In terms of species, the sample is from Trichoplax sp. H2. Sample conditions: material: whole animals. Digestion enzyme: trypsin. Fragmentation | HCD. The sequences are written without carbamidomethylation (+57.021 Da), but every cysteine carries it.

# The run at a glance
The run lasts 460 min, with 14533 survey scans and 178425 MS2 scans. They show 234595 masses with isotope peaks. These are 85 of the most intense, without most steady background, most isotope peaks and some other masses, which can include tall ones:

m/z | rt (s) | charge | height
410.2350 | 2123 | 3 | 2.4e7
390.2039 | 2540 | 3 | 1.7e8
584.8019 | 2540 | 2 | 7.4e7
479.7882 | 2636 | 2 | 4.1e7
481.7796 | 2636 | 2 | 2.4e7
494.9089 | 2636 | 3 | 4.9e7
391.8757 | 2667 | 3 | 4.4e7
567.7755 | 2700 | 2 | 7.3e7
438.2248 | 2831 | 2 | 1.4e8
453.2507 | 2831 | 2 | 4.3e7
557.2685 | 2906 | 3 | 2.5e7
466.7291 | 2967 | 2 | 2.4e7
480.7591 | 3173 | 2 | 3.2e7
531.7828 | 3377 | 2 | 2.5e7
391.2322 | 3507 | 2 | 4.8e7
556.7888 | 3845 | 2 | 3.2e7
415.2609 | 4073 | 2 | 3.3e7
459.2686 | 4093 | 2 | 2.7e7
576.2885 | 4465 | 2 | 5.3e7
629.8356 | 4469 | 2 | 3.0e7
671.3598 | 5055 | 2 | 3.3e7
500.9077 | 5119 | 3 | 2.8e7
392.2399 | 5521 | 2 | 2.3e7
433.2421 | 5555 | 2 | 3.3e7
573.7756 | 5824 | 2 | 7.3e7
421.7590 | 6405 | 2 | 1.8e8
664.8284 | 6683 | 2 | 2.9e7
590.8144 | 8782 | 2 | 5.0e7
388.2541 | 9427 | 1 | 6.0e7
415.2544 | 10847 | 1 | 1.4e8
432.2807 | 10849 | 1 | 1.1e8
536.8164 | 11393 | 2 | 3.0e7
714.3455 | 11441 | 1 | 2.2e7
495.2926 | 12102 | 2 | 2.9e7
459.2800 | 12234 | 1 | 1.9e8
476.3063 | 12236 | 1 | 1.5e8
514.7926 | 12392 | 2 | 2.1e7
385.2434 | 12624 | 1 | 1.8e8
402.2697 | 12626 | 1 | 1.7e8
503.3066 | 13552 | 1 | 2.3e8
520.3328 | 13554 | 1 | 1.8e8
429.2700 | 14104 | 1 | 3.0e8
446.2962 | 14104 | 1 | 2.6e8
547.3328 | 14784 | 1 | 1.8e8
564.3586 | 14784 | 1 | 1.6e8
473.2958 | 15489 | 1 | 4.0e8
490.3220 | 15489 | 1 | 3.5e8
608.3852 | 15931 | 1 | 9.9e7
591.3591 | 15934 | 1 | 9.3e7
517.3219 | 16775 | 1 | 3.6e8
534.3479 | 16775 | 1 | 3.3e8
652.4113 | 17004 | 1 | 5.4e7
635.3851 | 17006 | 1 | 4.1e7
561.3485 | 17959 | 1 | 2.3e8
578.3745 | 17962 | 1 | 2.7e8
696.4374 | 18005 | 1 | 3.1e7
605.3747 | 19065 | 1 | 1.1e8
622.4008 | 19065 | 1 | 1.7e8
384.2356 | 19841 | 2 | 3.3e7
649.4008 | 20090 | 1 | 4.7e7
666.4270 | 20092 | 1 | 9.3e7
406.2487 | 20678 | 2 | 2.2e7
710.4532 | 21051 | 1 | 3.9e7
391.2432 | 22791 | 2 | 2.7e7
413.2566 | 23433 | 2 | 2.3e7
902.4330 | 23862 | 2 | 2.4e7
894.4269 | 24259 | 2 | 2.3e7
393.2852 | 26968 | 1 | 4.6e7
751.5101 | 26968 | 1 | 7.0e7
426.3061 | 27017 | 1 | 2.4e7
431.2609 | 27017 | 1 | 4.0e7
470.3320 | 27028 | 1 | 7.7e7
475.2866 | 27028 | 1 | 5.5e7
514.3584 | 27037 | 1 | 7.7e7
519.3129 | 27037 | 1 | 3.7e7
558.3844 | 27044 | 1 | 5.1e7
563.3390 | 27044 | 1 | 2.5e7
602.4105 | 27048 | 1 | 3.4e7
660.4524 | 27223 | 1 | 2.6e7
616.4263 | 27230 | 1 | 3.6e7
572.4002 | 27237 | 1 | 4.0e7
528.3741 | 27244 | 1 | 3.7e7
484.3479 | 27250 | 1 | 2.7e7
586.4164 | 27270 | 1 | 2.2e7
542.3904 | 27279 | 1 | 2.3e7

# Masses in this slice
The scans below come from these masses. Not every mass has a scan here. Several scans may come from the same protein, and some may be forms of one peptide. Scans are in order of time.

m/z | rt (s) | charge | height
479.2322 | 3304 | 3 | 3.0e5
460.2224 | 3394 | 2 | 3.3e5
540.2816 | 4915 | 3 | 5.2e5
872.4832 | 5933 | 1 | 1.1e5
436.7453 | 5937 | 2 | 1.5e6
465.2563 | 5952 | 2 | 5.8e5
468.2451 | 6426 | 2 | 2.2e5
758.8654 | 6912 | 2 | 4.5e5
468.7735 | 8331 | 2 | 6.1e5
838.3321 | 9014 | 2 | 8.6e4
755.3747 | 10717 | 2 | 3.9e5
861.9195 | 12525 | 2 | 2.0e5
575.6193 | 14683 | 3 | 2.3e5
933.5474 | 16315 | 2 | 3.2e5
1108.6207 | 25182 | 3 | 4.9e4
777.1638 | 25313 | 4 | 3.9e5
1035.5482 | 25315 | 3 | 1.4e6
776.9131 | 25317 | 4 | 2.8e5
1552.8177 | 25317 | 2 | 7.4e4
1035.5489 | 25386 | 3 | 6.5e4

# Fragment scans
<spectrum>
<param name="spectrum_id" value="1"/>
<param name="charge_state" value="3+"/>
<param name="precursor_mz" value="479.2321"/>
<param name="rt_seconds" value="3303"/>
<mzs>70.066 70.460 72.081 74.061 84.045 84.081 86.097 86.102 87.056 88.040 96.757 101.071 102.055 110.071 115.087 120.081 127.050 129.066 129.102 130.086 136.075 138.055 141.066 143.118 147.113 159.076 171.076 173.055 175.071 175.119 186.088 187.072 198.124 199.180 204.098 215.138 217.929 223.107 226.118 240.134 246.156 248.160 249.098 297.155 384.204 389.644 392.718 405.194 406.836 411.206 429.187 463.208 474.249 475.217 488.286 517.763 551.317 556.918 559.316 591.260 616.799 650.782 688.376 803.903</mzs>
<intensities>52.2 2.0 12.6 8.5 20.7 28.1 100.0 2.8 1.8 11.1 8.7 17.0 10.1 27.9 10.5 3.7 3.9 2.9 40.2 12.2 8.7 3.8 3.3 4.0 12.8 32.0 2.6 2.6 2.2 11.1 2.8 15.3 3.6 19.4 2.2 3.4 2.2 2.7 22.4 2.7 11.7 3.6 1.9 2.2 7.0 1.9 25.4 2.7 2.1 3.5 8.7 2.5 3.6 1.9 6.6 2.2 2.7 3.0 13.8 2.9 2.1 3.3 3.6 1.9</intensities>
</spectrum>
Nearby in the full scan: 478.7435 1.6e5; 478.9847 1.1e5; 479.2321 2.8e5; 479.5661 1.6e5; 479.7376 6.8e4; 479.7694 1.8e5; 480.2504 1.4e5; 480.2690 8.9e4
Call: DAQSSTASHGVFTK [firm, 99%]
Source protein: Ribosome biogenesis regulatory protein (TRIADDRAFT_52982, B3RMZ7, Trichoplax adhaerens)
Peak labels: 147.113 -> y1, 74.061 -> y1++, 248.160 -> y2, 551.317 -> y5, 688.376 -> y6, 474.249 -> y9++, 517.763 -> y10++, 187.072 -> b2, 129.102 -> y1-H2O, 130.086 -> y1-NH3, 616.799 -> y12-NH3++, 88.040 -> a1, 159.076 -> a2, 72.081 -> Imm-V, 84.045 -> Imm-Q-NH3, 84.081 -> Imm-K-NH3, 101.071 -> Imm-Q, 110.071 -> Imm-H, 120.081 -> Imm-F

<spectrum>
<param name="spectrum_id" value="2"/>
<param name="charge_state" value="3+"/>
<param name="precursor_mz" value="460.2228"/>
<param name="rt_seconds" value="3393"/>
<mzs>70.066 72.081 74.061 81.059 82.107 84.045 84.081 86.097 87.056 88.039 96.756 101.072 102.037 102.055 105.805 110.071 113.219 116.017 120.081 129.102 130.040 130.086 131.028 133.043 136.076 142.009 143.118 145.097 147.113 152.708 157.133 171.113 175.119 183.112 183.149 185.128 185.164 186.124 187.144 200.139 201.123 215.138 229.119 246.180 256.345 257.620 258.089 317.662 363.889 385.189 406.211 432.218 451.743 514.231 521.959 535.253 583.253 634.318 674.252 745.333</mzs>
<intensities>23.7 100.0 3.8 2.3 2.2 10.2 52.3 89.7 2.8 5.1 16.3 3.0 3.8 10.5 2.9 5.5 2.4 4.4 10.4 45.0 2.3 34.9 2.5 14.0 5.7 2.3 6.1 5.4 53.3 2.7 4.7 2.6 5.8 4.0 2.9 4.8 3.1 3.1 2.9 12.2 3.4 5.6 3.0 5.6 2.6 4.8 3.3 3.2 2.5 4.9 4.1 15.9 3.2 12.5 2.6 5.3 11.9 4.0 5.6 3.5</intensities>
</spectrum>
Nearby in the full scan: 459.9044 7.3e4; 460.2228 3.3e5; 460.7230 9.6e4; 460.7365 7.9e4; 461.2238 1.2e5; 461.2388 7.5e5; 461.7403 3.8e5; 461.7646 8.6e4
Call: no peptide assigned

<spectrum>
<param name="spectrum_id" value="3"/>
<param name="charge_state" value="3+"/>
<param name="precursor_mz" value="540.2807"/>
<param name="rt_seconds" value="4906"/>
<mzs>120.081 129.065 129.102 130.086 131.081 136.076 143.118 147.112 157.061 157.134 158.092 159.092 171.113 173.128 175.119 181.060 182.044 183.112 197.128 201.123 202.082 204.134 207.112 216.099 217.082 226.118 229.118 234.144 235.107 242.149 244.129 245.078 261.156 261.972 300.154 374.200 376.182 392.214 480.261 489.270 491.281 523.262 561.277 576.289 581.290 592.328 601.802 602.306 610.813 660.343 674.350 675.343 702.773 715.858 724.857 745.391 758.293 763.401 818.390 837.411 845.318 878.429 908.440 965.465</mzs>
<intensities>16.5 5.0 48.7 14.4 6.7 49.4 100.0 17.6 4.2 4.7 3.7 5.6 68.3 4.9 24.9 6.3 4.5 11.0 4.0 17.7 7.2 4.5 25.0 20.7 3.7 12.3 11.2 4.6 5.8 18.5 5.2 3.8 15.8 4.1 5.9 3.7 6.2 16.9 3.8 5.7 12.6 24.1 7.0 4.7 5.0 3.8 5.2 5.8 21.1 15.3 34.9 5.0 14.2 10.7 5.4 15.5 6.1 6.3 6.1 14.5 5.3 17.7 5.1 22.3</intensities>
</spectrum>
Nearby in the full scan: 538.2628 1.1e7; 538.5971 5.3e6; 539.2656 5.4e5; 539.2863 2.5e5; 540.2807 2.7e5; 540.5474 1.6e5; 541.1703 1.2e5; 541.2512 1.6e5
Call: GIEVVDKDGNTVGTSK [firm, 99%]
Source protein: Sidoreflexin (TRIADDRAFT_32552, B3SAY8, Trichoplax adhaerens)
Peak labels: 147.112 -> y1, 234.144 -> y2, 392.214 -> y4, 491.281 -> y5, 592.328 -> y6, 763.401 -> y8, 878.429 -> y9, 561.277 -> y11++, 610.813 -> y12++, 660.343 -> y13++, 724.857 -> y14++, 171.113 -> b2, 300.154 -> b3, 129.102 -> y1-H2O, 130.086 -> y1-NH3, 159.092 -> y3-H2O++, 374.200 -> y4-H2O, 745.391 -> y8-H2O, 601.802 -> y12-H2O++, 715.858 -> y14-H2O++, 143.118 -> a2, 173.128 -> internal TV-CO, 183.112 -> internal TV-H2O, 201.123 -> internal TV, 216.099 -> internal NT, 229.118 -> internal EV, 244.129 -> internal DK, 602.306 -> y12-H2O++ isotope

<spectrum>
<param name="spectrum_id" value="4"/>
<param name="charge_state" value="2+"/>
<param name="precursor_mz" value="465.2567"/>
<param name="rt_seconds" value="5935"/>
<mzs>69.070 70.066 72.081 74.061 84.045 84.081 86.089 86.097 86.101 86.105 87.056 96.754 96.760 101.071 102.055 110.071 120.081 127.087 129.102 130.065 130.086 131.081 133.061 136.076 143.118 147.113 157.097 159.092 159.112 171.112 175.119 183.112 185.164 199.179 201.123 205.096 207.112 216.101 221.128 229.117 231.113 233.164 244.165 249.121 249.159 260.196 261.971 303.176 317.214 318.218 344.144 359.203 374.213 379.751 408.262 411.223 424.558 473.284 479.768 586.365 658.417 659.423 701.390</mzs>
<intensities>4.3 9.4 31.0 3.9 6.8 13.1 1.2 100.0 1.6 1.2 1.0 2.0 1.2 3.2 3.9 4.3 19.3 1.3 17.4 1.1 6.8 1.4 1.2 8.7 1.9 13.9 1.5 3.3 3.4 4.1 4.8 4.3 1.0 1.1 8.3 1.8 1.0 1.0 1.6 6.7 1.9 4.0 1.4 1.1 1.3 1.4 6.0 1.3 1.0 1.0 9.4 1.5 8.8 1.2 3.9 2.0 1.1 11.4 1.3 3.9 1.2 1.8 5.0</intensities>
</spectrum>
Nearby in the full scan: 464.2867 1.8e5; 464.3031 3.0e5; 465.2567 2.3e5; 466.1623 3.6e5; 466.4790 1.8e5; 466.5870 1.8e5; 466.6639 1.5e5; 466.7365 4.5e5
Call: IDDLVAARG [firm, 99%]
Source protein: T-complex protein 1 subunit delta (TRIADDRAFT_63418, B3SAB2, Trichoplax adhaerens)
Peak labels: 303.176 -> y3, 374.213 -> y4, 473.284 -> y5, 586.365 -> y6, 701.390 -> y7, 229.117 -> b2, 344.144 -> b3, 201.123 -> a2, 143.118 -> internal VA-CO, 171.112 -> internal VA, 72.081 -> Imm-V, 86.097 -> Imm-L/I

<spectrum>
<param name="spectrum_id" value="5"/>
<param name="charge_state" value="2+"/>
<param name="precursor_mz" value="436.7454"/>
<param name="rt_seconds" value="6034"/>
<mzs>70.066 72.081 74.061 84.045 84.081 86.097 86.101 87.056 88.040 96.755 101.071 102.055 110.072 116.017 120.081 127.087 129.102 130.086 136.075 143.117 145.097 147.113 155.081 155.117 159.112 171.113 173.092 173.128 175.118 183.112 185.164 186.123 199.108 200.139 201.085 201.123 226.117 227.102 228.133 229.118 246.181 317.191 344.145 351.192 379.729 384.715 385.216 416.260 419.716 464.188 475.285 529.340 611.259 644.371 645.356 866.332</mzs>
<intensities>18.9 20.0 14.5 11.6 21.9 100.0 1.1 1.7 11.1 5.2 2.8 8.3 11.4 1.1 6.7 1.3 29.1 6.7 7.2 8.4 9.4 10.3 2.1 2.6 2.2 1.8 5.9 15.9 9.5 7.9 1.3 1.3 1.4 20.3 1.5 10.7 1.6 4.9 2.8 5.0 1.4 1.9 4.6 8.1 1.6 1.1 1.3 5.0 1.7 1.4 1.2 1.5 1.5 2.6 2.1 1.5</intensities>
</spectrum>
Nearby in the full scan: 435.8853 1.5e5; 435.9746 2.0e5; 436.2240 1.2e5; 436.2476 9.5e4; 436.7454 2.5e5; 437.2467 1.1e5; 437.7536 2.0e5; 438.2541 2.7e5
Relative to scan 4, the neutral mass is about 57.02 Da lighter. Shared peaks include that scan's b2 and b3. Moved by the same mass: scan 4's y4 to 317.191 (y3 here), y5 to 416.260 (y4 here), y6 to 529.340 (y5 here), y7 to 644.371 (y6 here).
Call: IDDLVAAR [firm, 98%]
Source protein: T-complex protein 1 subunit delta (TRIADDRAFT_63418, B3SAB2, Trichoplax adhaerens)
Peak labels: 175.118 -> y1, 317.191 -> y3, 416.260 -> y4, 529.340 -> y5, 644.371 -> y6, 229.118 -> b2, 344.145 -> b3, 201.123 -> a2, 72.081 -> Imm-V, 86.097 -> Imm-L/I, 88.040 -> Imm-D

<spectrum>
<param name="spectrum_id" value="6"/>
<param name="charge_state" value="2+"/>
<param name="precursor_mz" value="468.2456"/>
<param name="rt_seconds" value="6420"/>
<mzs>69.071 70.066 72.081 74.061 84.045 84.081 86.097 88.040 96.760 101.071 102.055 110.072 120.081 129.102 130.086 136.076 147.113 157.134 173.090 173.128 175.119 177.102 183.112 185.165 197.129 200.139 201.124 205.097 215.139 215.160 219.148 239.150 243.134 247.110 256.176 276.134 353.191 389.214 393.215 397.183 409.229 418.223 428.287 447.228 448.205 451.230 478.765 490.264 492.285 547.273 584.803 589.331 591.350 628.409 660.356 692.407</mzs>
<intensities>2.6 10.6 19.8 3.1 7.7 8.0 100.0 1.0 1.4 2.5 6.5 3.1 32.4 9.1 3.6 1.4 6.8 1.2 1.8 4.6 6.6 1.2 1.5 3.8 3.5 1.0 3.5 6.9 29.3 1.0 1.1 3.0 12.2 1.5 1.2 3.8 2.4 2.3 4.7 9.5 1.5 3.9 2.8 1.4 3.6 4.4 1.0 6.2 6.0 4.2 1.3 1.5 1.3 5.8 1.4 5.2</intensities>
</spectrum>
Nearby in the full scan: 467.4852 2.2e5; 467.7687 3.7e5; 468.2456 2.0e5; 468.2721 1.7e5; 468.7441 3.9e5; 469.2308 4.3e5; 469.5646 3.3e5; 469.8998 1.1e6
Call: FGALVGEDK [firm, 99%]
Source protein: NADH dehydrogenase [ubiquinone] 1 alpha subcomplex subunit 12 (TRIADDRAFT_56942, B3RWZ8, Trichoplax adhaerens)
Peak labels: 147.113 -> y1, 448.205 -> y4, 547.273 -> y5, 660.356 -> y6, 205.097 -> b2, 276.134 -> b3, 389.214 -> b4, 129.102 -> y1-H2O, 130.086 -> y1-NH3, 177.102 -> a2, 72.081 -> Imm-V, 84.045 -> Imm-E-H2O, 84.081 -> Imm-K-NH3, 86.097 -> Imm-L/I, 88.040 -> Imm-D, 102.055 -> Imm-E, 120.081 -> Imm-F

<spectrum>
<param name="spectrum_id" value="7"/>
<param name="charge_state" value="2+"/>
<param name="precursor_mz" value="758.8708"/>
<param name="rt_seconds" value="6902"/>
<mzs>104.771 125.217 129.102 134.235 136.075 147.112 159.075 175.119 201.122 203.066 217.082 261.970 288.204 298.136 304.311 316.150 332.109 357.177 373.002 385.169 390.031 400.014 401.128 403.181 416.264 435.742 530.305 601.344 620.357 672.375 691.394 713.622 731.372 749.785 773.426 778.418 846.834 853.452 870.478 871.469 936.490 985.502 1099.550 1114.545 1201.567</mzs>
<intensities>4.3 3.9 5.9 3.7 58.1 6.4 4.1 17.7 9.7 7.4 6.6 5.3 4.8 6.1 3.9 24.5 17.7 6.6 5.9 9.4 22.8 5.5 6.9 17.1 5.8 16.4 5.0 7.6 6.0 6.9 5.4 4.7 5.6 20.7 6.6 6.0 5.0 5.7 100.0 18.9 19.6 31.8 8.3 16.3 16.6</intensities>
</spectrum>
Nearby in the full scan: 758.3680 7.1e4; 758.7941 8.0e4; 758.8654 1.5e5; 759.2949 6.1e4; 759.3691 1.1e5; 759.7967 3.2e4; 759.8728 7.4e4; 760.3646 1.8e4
Call: SDLSEDPTAANQIR [good, 90%]
Source protein: Phosducin domain-containing protein (TRIADDRAFT_61162, B3SA77, Trichoplax adhaerens)
Peak labels: 175.119 -> y1, 288.204 -> y2, 416.264 -> y3, 530.305 -> y4, 601.344 -> y5, 672.375 -> y6, 773.426 -> y7, 870.478 -> y8, 435.742 -> y8++, 985.502 -> y9, 1114.545 -> y10, 1201.567 -> y11, 203.066 -> b2, 316.150 -> b3, 403.181 -> b4, 853.452 -> y8-NH3, 298.136 -> b3-H2O, 385.169 -> b4-H2O, 201.122 -> internal LS, 217.082 -> internal SE, 332.109 -> internal SED

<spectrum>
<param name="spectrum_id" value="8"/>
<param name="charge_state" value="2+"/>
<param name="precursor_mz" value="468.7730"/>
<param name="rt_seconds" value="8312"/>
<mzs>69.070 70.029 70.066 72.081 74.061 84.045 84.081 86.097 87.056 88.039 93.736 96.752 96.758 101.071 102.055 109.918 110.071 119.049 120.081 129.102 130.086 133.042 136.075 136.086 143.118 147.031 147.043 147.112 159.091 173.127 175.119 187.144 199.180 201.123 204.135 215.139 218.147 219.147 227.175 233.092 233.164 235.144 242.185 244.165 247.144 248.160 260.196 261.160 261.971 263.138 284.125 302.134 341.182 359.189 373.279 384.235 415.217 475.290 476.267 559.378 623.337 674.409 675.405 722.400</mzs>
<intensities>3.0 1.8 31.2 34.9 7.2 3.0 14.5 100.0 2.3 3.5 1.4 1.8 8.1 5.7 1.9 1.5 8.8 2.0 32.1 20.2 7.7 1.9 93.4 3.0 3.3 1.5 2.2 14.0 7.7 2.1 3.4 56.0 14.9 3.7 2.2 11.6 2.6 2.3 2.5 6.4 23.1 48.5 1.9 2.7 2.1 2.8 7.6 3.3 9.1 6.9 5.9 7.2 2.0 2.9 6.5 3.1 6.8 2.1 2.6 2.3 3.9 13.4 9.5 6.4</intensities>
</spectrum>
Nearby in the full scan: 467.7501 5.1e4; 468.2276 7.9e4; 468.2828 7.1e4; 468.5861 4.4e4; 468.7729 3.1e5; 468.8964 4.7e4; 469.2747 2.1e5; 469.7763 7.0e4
Call: unassigned

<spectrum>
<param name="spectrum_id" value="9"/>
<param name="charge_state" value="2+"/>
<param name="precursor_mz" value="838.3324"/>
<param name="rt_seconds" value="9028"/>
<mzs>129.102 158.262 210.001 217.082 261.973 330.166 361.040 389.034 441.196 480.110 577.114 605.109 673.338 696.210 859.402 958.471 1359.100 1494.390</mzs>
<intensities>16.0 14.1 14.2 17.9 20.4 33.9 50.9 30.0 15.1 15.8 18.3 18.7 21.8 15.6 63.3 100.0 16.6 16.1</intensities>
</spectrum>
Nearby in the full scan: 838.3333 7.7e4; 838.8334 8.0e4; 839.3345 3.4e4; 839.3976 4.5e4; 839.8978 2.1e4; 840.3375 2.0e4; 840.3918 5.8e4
Call: unidentified

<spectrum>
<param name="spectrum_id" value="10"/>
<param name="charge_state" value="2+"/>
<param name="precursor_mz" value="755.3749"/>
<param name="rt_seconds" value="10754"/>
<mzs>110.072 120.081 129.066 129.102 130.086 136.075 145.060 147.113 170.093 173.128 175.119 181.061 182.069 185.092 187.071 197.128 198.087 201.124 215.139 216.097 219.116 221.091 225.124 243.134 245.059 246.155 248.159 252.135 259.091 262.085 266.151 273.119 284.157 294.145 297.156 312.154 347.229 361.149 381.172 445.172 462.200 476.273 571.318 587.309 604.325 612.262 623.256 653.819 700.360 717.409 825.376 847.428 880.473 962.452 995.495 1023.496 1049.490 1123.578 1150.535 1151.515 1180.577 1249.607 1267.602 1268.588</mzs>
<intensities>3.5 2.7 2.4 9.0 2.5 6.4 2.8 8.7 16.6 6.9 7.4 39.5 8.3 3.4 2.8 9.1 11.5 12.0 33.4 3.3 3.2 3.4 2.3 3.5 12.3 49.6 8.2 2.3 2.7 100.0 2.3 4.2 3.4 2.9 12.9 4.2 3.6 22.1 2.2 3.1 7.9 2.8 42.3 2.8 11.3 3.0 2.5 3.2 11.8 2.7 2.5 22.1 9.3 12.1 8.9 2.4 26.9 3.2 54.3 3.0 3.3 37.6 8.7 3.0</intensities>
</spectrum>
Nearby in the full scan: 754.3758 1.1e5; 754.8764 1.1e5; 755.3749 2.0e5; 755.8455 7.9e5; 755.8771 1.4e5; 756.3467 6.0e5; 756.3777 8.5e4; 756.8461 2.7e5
Call: EISGQDYIQEVTK [firm, 99%]
Source protein: Phosducin domain-containing protein (TRIADDRAFT_61162, B3SA77, Trichoplax adhaerens)
Peak labels: 147.113 -> y1, 248.159 -> y2, 347.229 -> y3, 476.273 -> y4, 604.325 -> y5, 717.409 -> y6, 880.473 -> y7, 995.495 -> y8, 1123.578 -> y9, 1180.577 -> y10, 1267.602 -> y11, 243.134 -> b2, 129.102 -> y1-H2O, 130.086 -> y1-NH3, 587.309 -> y5-NH3, 1249.607 -> y11-H2O, 225.124 -> b2-H2O, 312.154 -> b3-H2O, 612.262 -> b6-H2O, 215.139 -> a2, 273.119 -> internal SGQ, 136.075 -> Imm-Y
Another precursor seems to contribute: NM(ox)VTSDFEPLDAR, 2+, precursor 755.85. Ions: 175.119 -> y1, 246.155 -> y2, 262.085 -> b2, 361.149 -> b3, 462.200 -> b4, 571.318 -> y5, 700.360 -> y6, 847.428 -> y7, 962.452 -> y8, 1049.490 -> y9, 1150.535 -> y10

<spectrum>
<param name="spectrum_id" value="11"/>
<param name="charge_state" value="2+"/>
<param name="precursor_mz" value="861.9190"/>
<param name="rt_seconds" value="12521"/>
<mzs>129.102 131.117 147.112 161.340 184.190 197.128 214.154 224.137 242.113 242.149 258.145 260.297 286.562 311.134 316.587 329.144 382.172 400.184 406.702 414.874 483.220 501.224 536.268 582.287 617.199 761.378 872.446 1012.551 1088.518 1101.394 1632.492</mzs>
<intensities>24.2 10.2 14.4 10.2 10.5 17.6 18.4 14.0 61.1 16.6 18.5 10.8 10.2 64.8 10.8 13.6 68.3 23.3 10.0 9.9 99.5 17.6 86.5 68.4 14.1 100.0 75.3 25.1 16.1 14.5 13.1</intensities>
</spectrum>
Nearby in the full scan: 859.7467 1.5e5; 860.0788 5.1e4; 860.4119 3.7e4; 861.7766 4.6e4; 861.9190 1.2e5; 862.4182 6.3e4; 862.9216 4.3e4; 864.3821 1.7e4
Call: (ac)-AQSATVFSQPQPYEK [firm, 99%]
Source protein: Uncharacterized protein (TRIADDRAFT_63887, B3RVZ6, Trichoplax adhaerens)
Peak labels: 147.112 -> y1, 536.268 -> y4, 761.378 -> y6, 242.113 -> b2, 329.144 -> b3, 400.184 -> b4, 501.224 -> b5, 129.102 -> y1-H2O, 258.145 -> y2-H2O, 311.134 -> b3-H2O, 382.172 -> b4-H2O, 483.220 -> b5-H2O, 582.287 -> b6-H2O

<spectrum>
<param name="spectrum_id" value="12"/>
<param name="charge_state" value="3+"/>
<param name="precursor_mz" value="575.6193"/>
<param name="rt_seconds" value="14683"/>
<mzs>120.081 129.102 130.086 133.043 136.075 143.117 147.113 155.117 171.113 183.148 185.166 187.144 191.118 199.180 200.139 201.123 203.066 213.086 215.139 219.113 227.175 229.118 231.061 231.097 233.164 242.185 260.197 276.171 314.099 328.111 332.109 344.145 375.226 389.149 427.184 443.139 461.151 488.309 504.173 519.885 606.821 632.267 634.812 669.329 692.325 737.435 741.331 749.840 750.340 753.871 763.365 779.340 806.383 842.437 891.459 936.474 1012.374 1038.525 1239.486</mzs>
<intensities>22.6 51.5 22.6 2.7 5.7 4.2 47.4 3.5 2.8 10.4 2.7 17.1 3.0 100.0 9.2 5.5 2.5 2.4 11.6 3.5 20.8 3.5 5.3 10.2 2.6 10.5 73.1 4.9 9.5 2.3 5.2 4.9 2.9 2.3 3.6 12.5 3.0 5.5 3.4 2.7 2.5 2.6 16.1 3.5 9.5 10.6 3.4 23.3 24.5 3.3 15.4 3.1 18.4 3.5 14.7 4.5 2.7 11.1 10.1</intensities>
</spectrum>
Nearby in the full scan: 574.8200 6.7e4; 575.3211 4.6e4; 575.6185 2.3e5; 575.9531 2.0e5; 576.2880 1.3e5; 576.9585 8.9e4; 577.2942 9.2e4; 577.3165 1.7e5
Call: no confident match

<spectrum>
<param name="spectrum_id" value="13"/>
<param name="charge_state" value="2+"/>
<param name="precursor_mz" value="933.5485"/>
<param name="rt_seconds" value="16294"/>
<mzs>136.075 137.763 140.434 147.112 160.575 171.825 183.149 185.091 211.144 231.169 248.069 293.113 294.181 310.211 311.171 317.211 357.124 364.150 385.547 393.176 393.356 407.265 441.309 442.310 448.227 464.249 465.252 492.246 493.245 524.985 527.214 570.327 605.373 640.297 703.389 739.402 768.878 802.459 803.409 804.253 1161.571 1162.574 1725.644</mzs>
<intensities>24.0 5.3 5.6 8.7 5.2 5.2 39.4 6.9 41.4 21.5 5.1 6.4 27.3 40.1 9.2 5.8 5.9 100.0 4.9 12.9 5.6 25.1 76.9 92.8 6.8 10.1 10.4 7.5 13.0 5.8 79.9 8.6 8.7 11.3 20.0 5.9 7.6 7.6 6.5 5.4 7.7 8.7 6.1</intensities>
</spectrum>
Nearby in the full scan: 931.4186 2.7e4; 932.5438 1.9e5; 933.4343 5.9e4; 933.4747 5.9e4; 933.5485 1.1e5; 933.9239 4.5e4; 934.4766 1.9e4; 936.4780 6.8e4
Call: not identified

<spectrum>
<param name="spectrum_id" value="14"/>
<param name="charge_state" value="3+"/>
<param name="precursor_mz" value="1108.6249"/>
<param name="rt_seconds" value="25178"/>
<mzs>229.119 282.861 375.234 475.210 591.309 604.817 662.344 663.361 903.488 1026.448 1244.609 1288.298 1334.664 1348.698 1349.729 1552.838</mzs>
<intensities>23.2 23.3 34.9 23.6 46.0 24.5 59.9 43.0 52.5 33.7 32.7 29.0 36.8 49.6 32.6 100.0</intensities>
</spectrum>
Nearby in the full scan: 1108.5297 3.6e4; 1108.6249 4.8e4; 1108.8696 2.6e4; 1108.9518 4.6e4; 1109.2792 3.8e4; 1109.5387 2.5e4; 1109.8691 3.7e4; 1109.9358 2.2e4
Call: KGLITDILEENVVQPLLVSSSAIQLASETVR picked at isotope +1 [tentative, 60%]
Source protein: T-complex protein 1 subunit delta (TRIADDRAFT_63418, B3SAB2, Trichoplax adhaerens), if the peptide is right
Peak labels: 375.234 -> y3, 591.309 -> y5, 662.344 -> y6, 903.488 -> y8, 1348.698 -> y13, 663.361 -> b12++, 1552.838 -> b14, 229.119 -> internal DI

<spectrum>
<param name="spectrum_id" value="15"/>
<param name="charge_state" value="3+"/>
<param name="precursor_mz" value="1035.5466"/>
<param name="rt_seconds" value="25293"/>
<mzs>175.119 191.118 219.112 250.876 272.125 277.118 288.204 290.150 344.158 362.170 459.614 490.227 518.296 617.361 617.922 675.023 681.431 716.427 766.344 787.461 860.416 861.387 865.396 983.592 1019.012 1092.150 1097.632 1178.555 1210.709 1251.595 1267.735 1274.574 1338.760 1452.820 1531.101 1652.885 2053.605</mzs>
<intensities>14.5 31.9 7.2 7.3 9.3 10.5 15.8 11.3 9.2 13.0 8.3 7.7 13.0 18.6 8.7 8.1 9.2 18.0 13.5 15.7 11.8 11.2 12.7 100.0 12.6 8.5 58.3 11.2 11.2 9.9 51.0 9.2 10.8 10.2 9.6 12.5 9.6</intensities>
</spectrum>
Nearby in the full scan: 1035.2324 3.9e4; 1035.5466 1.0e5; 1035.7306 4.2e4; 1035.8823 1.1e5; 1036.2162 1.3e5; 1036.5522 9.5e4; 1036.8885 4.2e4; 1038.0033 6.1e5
Call: AFAEAFEVIPYTLAENAGLNPVAVVTELR [firm, 99%]
Source protein: T-complex protein 1 subunit delta (TRIADDRAFT_63418, B3SAB2, Trichoplax adhaerens)
Peak labels: 175.119 -> y1, 288.204 -> y2, 518.296 -> y4, 617.361 -> y5, 716.427 -> y6, 787.461 -> y7, 983.592 -> y9, 1097.632 -> y10, 1210.709 -> y11, 1267.735 -> y12, 1338.760 -> y13, 1452.820 -> y14, 1652.885 -> y16, 219.112 -> b2, 290.150 -> b3, 490.227 -> b5, 766.344 -> b7, 865.396 -> b8, 191.118 -> a2, 272.125 -> internal AEA, 277.118 -> internal FE, 344.158 -> internal PYT-H2O, 362.170 -> internal PYT

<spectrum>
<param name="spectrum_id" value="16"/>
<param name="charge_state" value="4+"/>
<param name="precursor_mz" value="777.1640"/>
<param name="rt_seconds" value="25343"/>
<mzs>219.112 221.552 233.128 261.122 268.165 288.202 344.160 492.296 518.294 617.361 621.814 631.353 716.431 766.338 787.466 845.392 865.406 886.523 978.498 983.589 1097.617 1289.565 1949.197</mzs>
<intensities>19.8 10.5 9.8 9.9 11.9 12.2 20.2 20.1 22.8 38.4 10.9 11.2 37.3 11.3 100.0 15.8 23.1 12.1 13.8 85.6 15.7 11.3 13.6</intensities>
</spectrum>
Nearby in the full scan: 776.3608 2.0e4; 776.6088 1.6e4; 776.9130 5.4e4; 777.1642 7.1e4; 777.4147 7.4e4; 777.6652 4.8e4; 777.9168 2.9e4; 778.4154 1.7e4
Call: AFAEAFEVIPYTLAENAGLNPVAVVTELR picked at isotope +1 [good, 90%]
Source protein: T-complex protein 1 subunit delta (TRIADDRAFT_63418, B3SAB2, Trichoplax adhaerens)
Peak labels: 288.202 -> y2, 518.294 -> y4, 617.361 -> y5, 716.431 -> y6, 787.466 -> y7, 886.523 -> y8, 983.589 -> y9, 492.296 -> y9++, 1097.617 -> y10, 219.112 -> b2, 766.338 -> b7, 865.406 -> b8, 978.498 -> b9, 233.128 -> internal PY-CO, 261.122 -> internal PY, 268.165 -> internal PVA

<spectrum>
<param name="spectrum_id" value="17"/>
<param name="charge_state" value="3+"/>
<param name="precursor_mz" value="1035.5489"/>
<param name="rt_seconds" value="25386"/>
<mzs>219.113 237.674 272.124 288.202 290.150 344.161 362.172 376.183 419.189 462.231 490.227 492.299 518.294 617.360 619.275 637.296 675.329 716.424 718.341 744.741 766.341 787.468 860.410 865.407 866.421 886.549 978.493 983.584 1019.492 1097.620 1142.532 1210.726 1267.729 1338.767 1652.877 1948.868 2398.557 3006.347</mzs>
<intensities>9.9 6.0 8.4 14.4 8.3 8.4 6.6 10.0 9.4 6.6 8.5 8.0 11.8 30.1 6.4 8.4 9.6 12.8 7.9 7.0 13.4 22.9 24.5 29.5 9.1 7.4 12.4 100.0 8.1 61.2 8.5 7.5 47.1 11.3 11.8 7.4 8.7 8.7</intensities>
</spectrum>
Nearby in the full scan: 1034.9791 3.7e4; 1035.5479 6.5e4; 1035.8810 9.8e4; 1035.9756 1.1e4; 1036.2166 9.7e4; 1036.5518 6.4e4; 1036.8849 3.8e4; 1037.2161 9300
Same precursor as scan 15, but 2 min later. Shared peaks include that scan's y6, y7, y9, y10, y11, y12, y13 and y16.
Call: AFAEAFEVIPYTLAENAGLNPVAVVTELR [firm, 99%]
Source protein: T-complex protein 1 subunit delta (TRIADDRAFT_63418, B3SAB2, Trichoplax adhaerens)
Peak labels: 288.202 -> y2, 518.294 -> y4, 617.360 -> y5, 716.424 -> y6, 787.468 -> y7, 886.549 -> y8, 983.584 -> y9, 492.299 -> y9++, 1097.620 -> y10, 1210.726 -> y11, 1267.729 -> y12, 1338.767 -> y13, 1652.877 -> y16, 219.113 -> b2, 290.150 -> b3, 419.189 -> b4, 490.227 -> b5, 637.296 -> b6, 766.341 -> b7, 865.407 -> b8, 978.493 -> b9, 462.231 -> a5, 272.124 -> internal AEA, 344.161 -> internal PYT-H2O, 362.172 -> internal PYT, 376.183 -> internal FEV, 675.329 -> internal PYTLAE

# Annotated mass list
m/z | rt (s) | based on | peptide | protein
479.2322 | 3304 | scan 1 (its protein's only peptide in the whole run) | DAQSSTASHGVFTK | Ribosome biogenesis regulatory protein (B3RMZ7) (rests on one peptide)
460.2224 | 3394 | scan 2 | unassigned | -
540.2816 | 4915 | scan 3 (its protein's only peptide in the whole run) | GIEVVDKDGNTVGTSK | Sidoreflexin (B3SAY8) (rests on one peptide)
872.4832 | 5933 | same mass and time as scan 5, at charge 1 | IDDLVAAR | T-complex protein 1 subunit delta (B3SAB2)
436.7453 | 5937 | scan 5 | IDDLVAAR | T-complex protein 1 subunit delta (B3SAB2)
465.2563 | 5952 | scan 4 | IDDLVAARG | T-complex protein 1 subunit delta (B3SAB2)
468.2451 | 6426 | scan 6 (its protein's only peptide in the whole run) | FGALVGEDK | NADH dehydrogenase [ubiquinone] 1 alpha subcomplex subunit 12 (B3RWZ8) (rests on one peptide)
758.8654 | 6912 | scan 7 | SDLSEDPTAANQIR | Phosducin domain-containing protein (B3SA77)
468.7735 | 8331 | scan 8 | unassigned | -
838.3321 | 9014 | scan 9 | unassigned | -
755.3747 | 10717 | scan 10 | EISGQDYIQEVTK | Phosducin domain-containing protein (B3SA77)
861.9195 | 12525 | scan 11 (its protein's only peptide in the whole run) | (ac)-AQSATVFSQPQPYEK | Uncharacterized protein (B3RVZ6) (rests on one peptide)
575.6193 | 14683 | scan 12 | unassigned | -
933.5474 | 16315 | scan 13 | unassigned | -
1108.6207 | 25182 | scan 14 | KGLITDILEENVVQPLLVSSSAIQLASETVR picked at isotope +1 (uncertain) | T-complex protein 1 subunit delta (B3SAB2), if the peptide is right
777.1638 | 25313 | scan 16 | AFAEAFEVIPYTLAENAGLNPVAVVTELR picked at isotope +1 | T-complex protein 1 subunit delta (B3SAB2)
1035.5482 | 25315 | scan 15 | AFAEAFEVIPYTLAENAGLNPVAVVTELR | T-complex protein 1 subunit delta (B3SAB2)
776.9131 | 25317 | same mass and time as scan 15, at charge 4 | AFAEAFEVIPYTLAENAGLNPVAVVTELR | T-complex protein 1 subunit delta (B3SAB2)
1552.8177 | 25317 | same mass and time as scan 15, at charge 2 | AFAEAFEVIPYTLAENAGLNPVAVVTELR | T-complex protein 1 subunit delta (B3SAB2)
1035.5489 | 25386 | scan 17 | AFAEAFEVIPYTLAENAGLNPVAVVTELR | T-complex protein 1 subunit delta (B3SAB2)

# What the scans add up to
- Scans 4, 5, 15, 16 and 17: 3 peptides of T-complex protein 1 subunit delta (TRIADDRAFT_63418, B3SAB2, Trichoplax adhaerens). These scans cover residues 446-474 and 525-533 of its 533 residues. Scan 14 may belong here too.
- Scans 7 and 10: 2 peptides of Phosducin domain-containing protein (TRIADDRAFT_61162, B3SA77, Trichoplax adhaerens). These scans cover residues 93-105 and 203-216 of its 235 residues.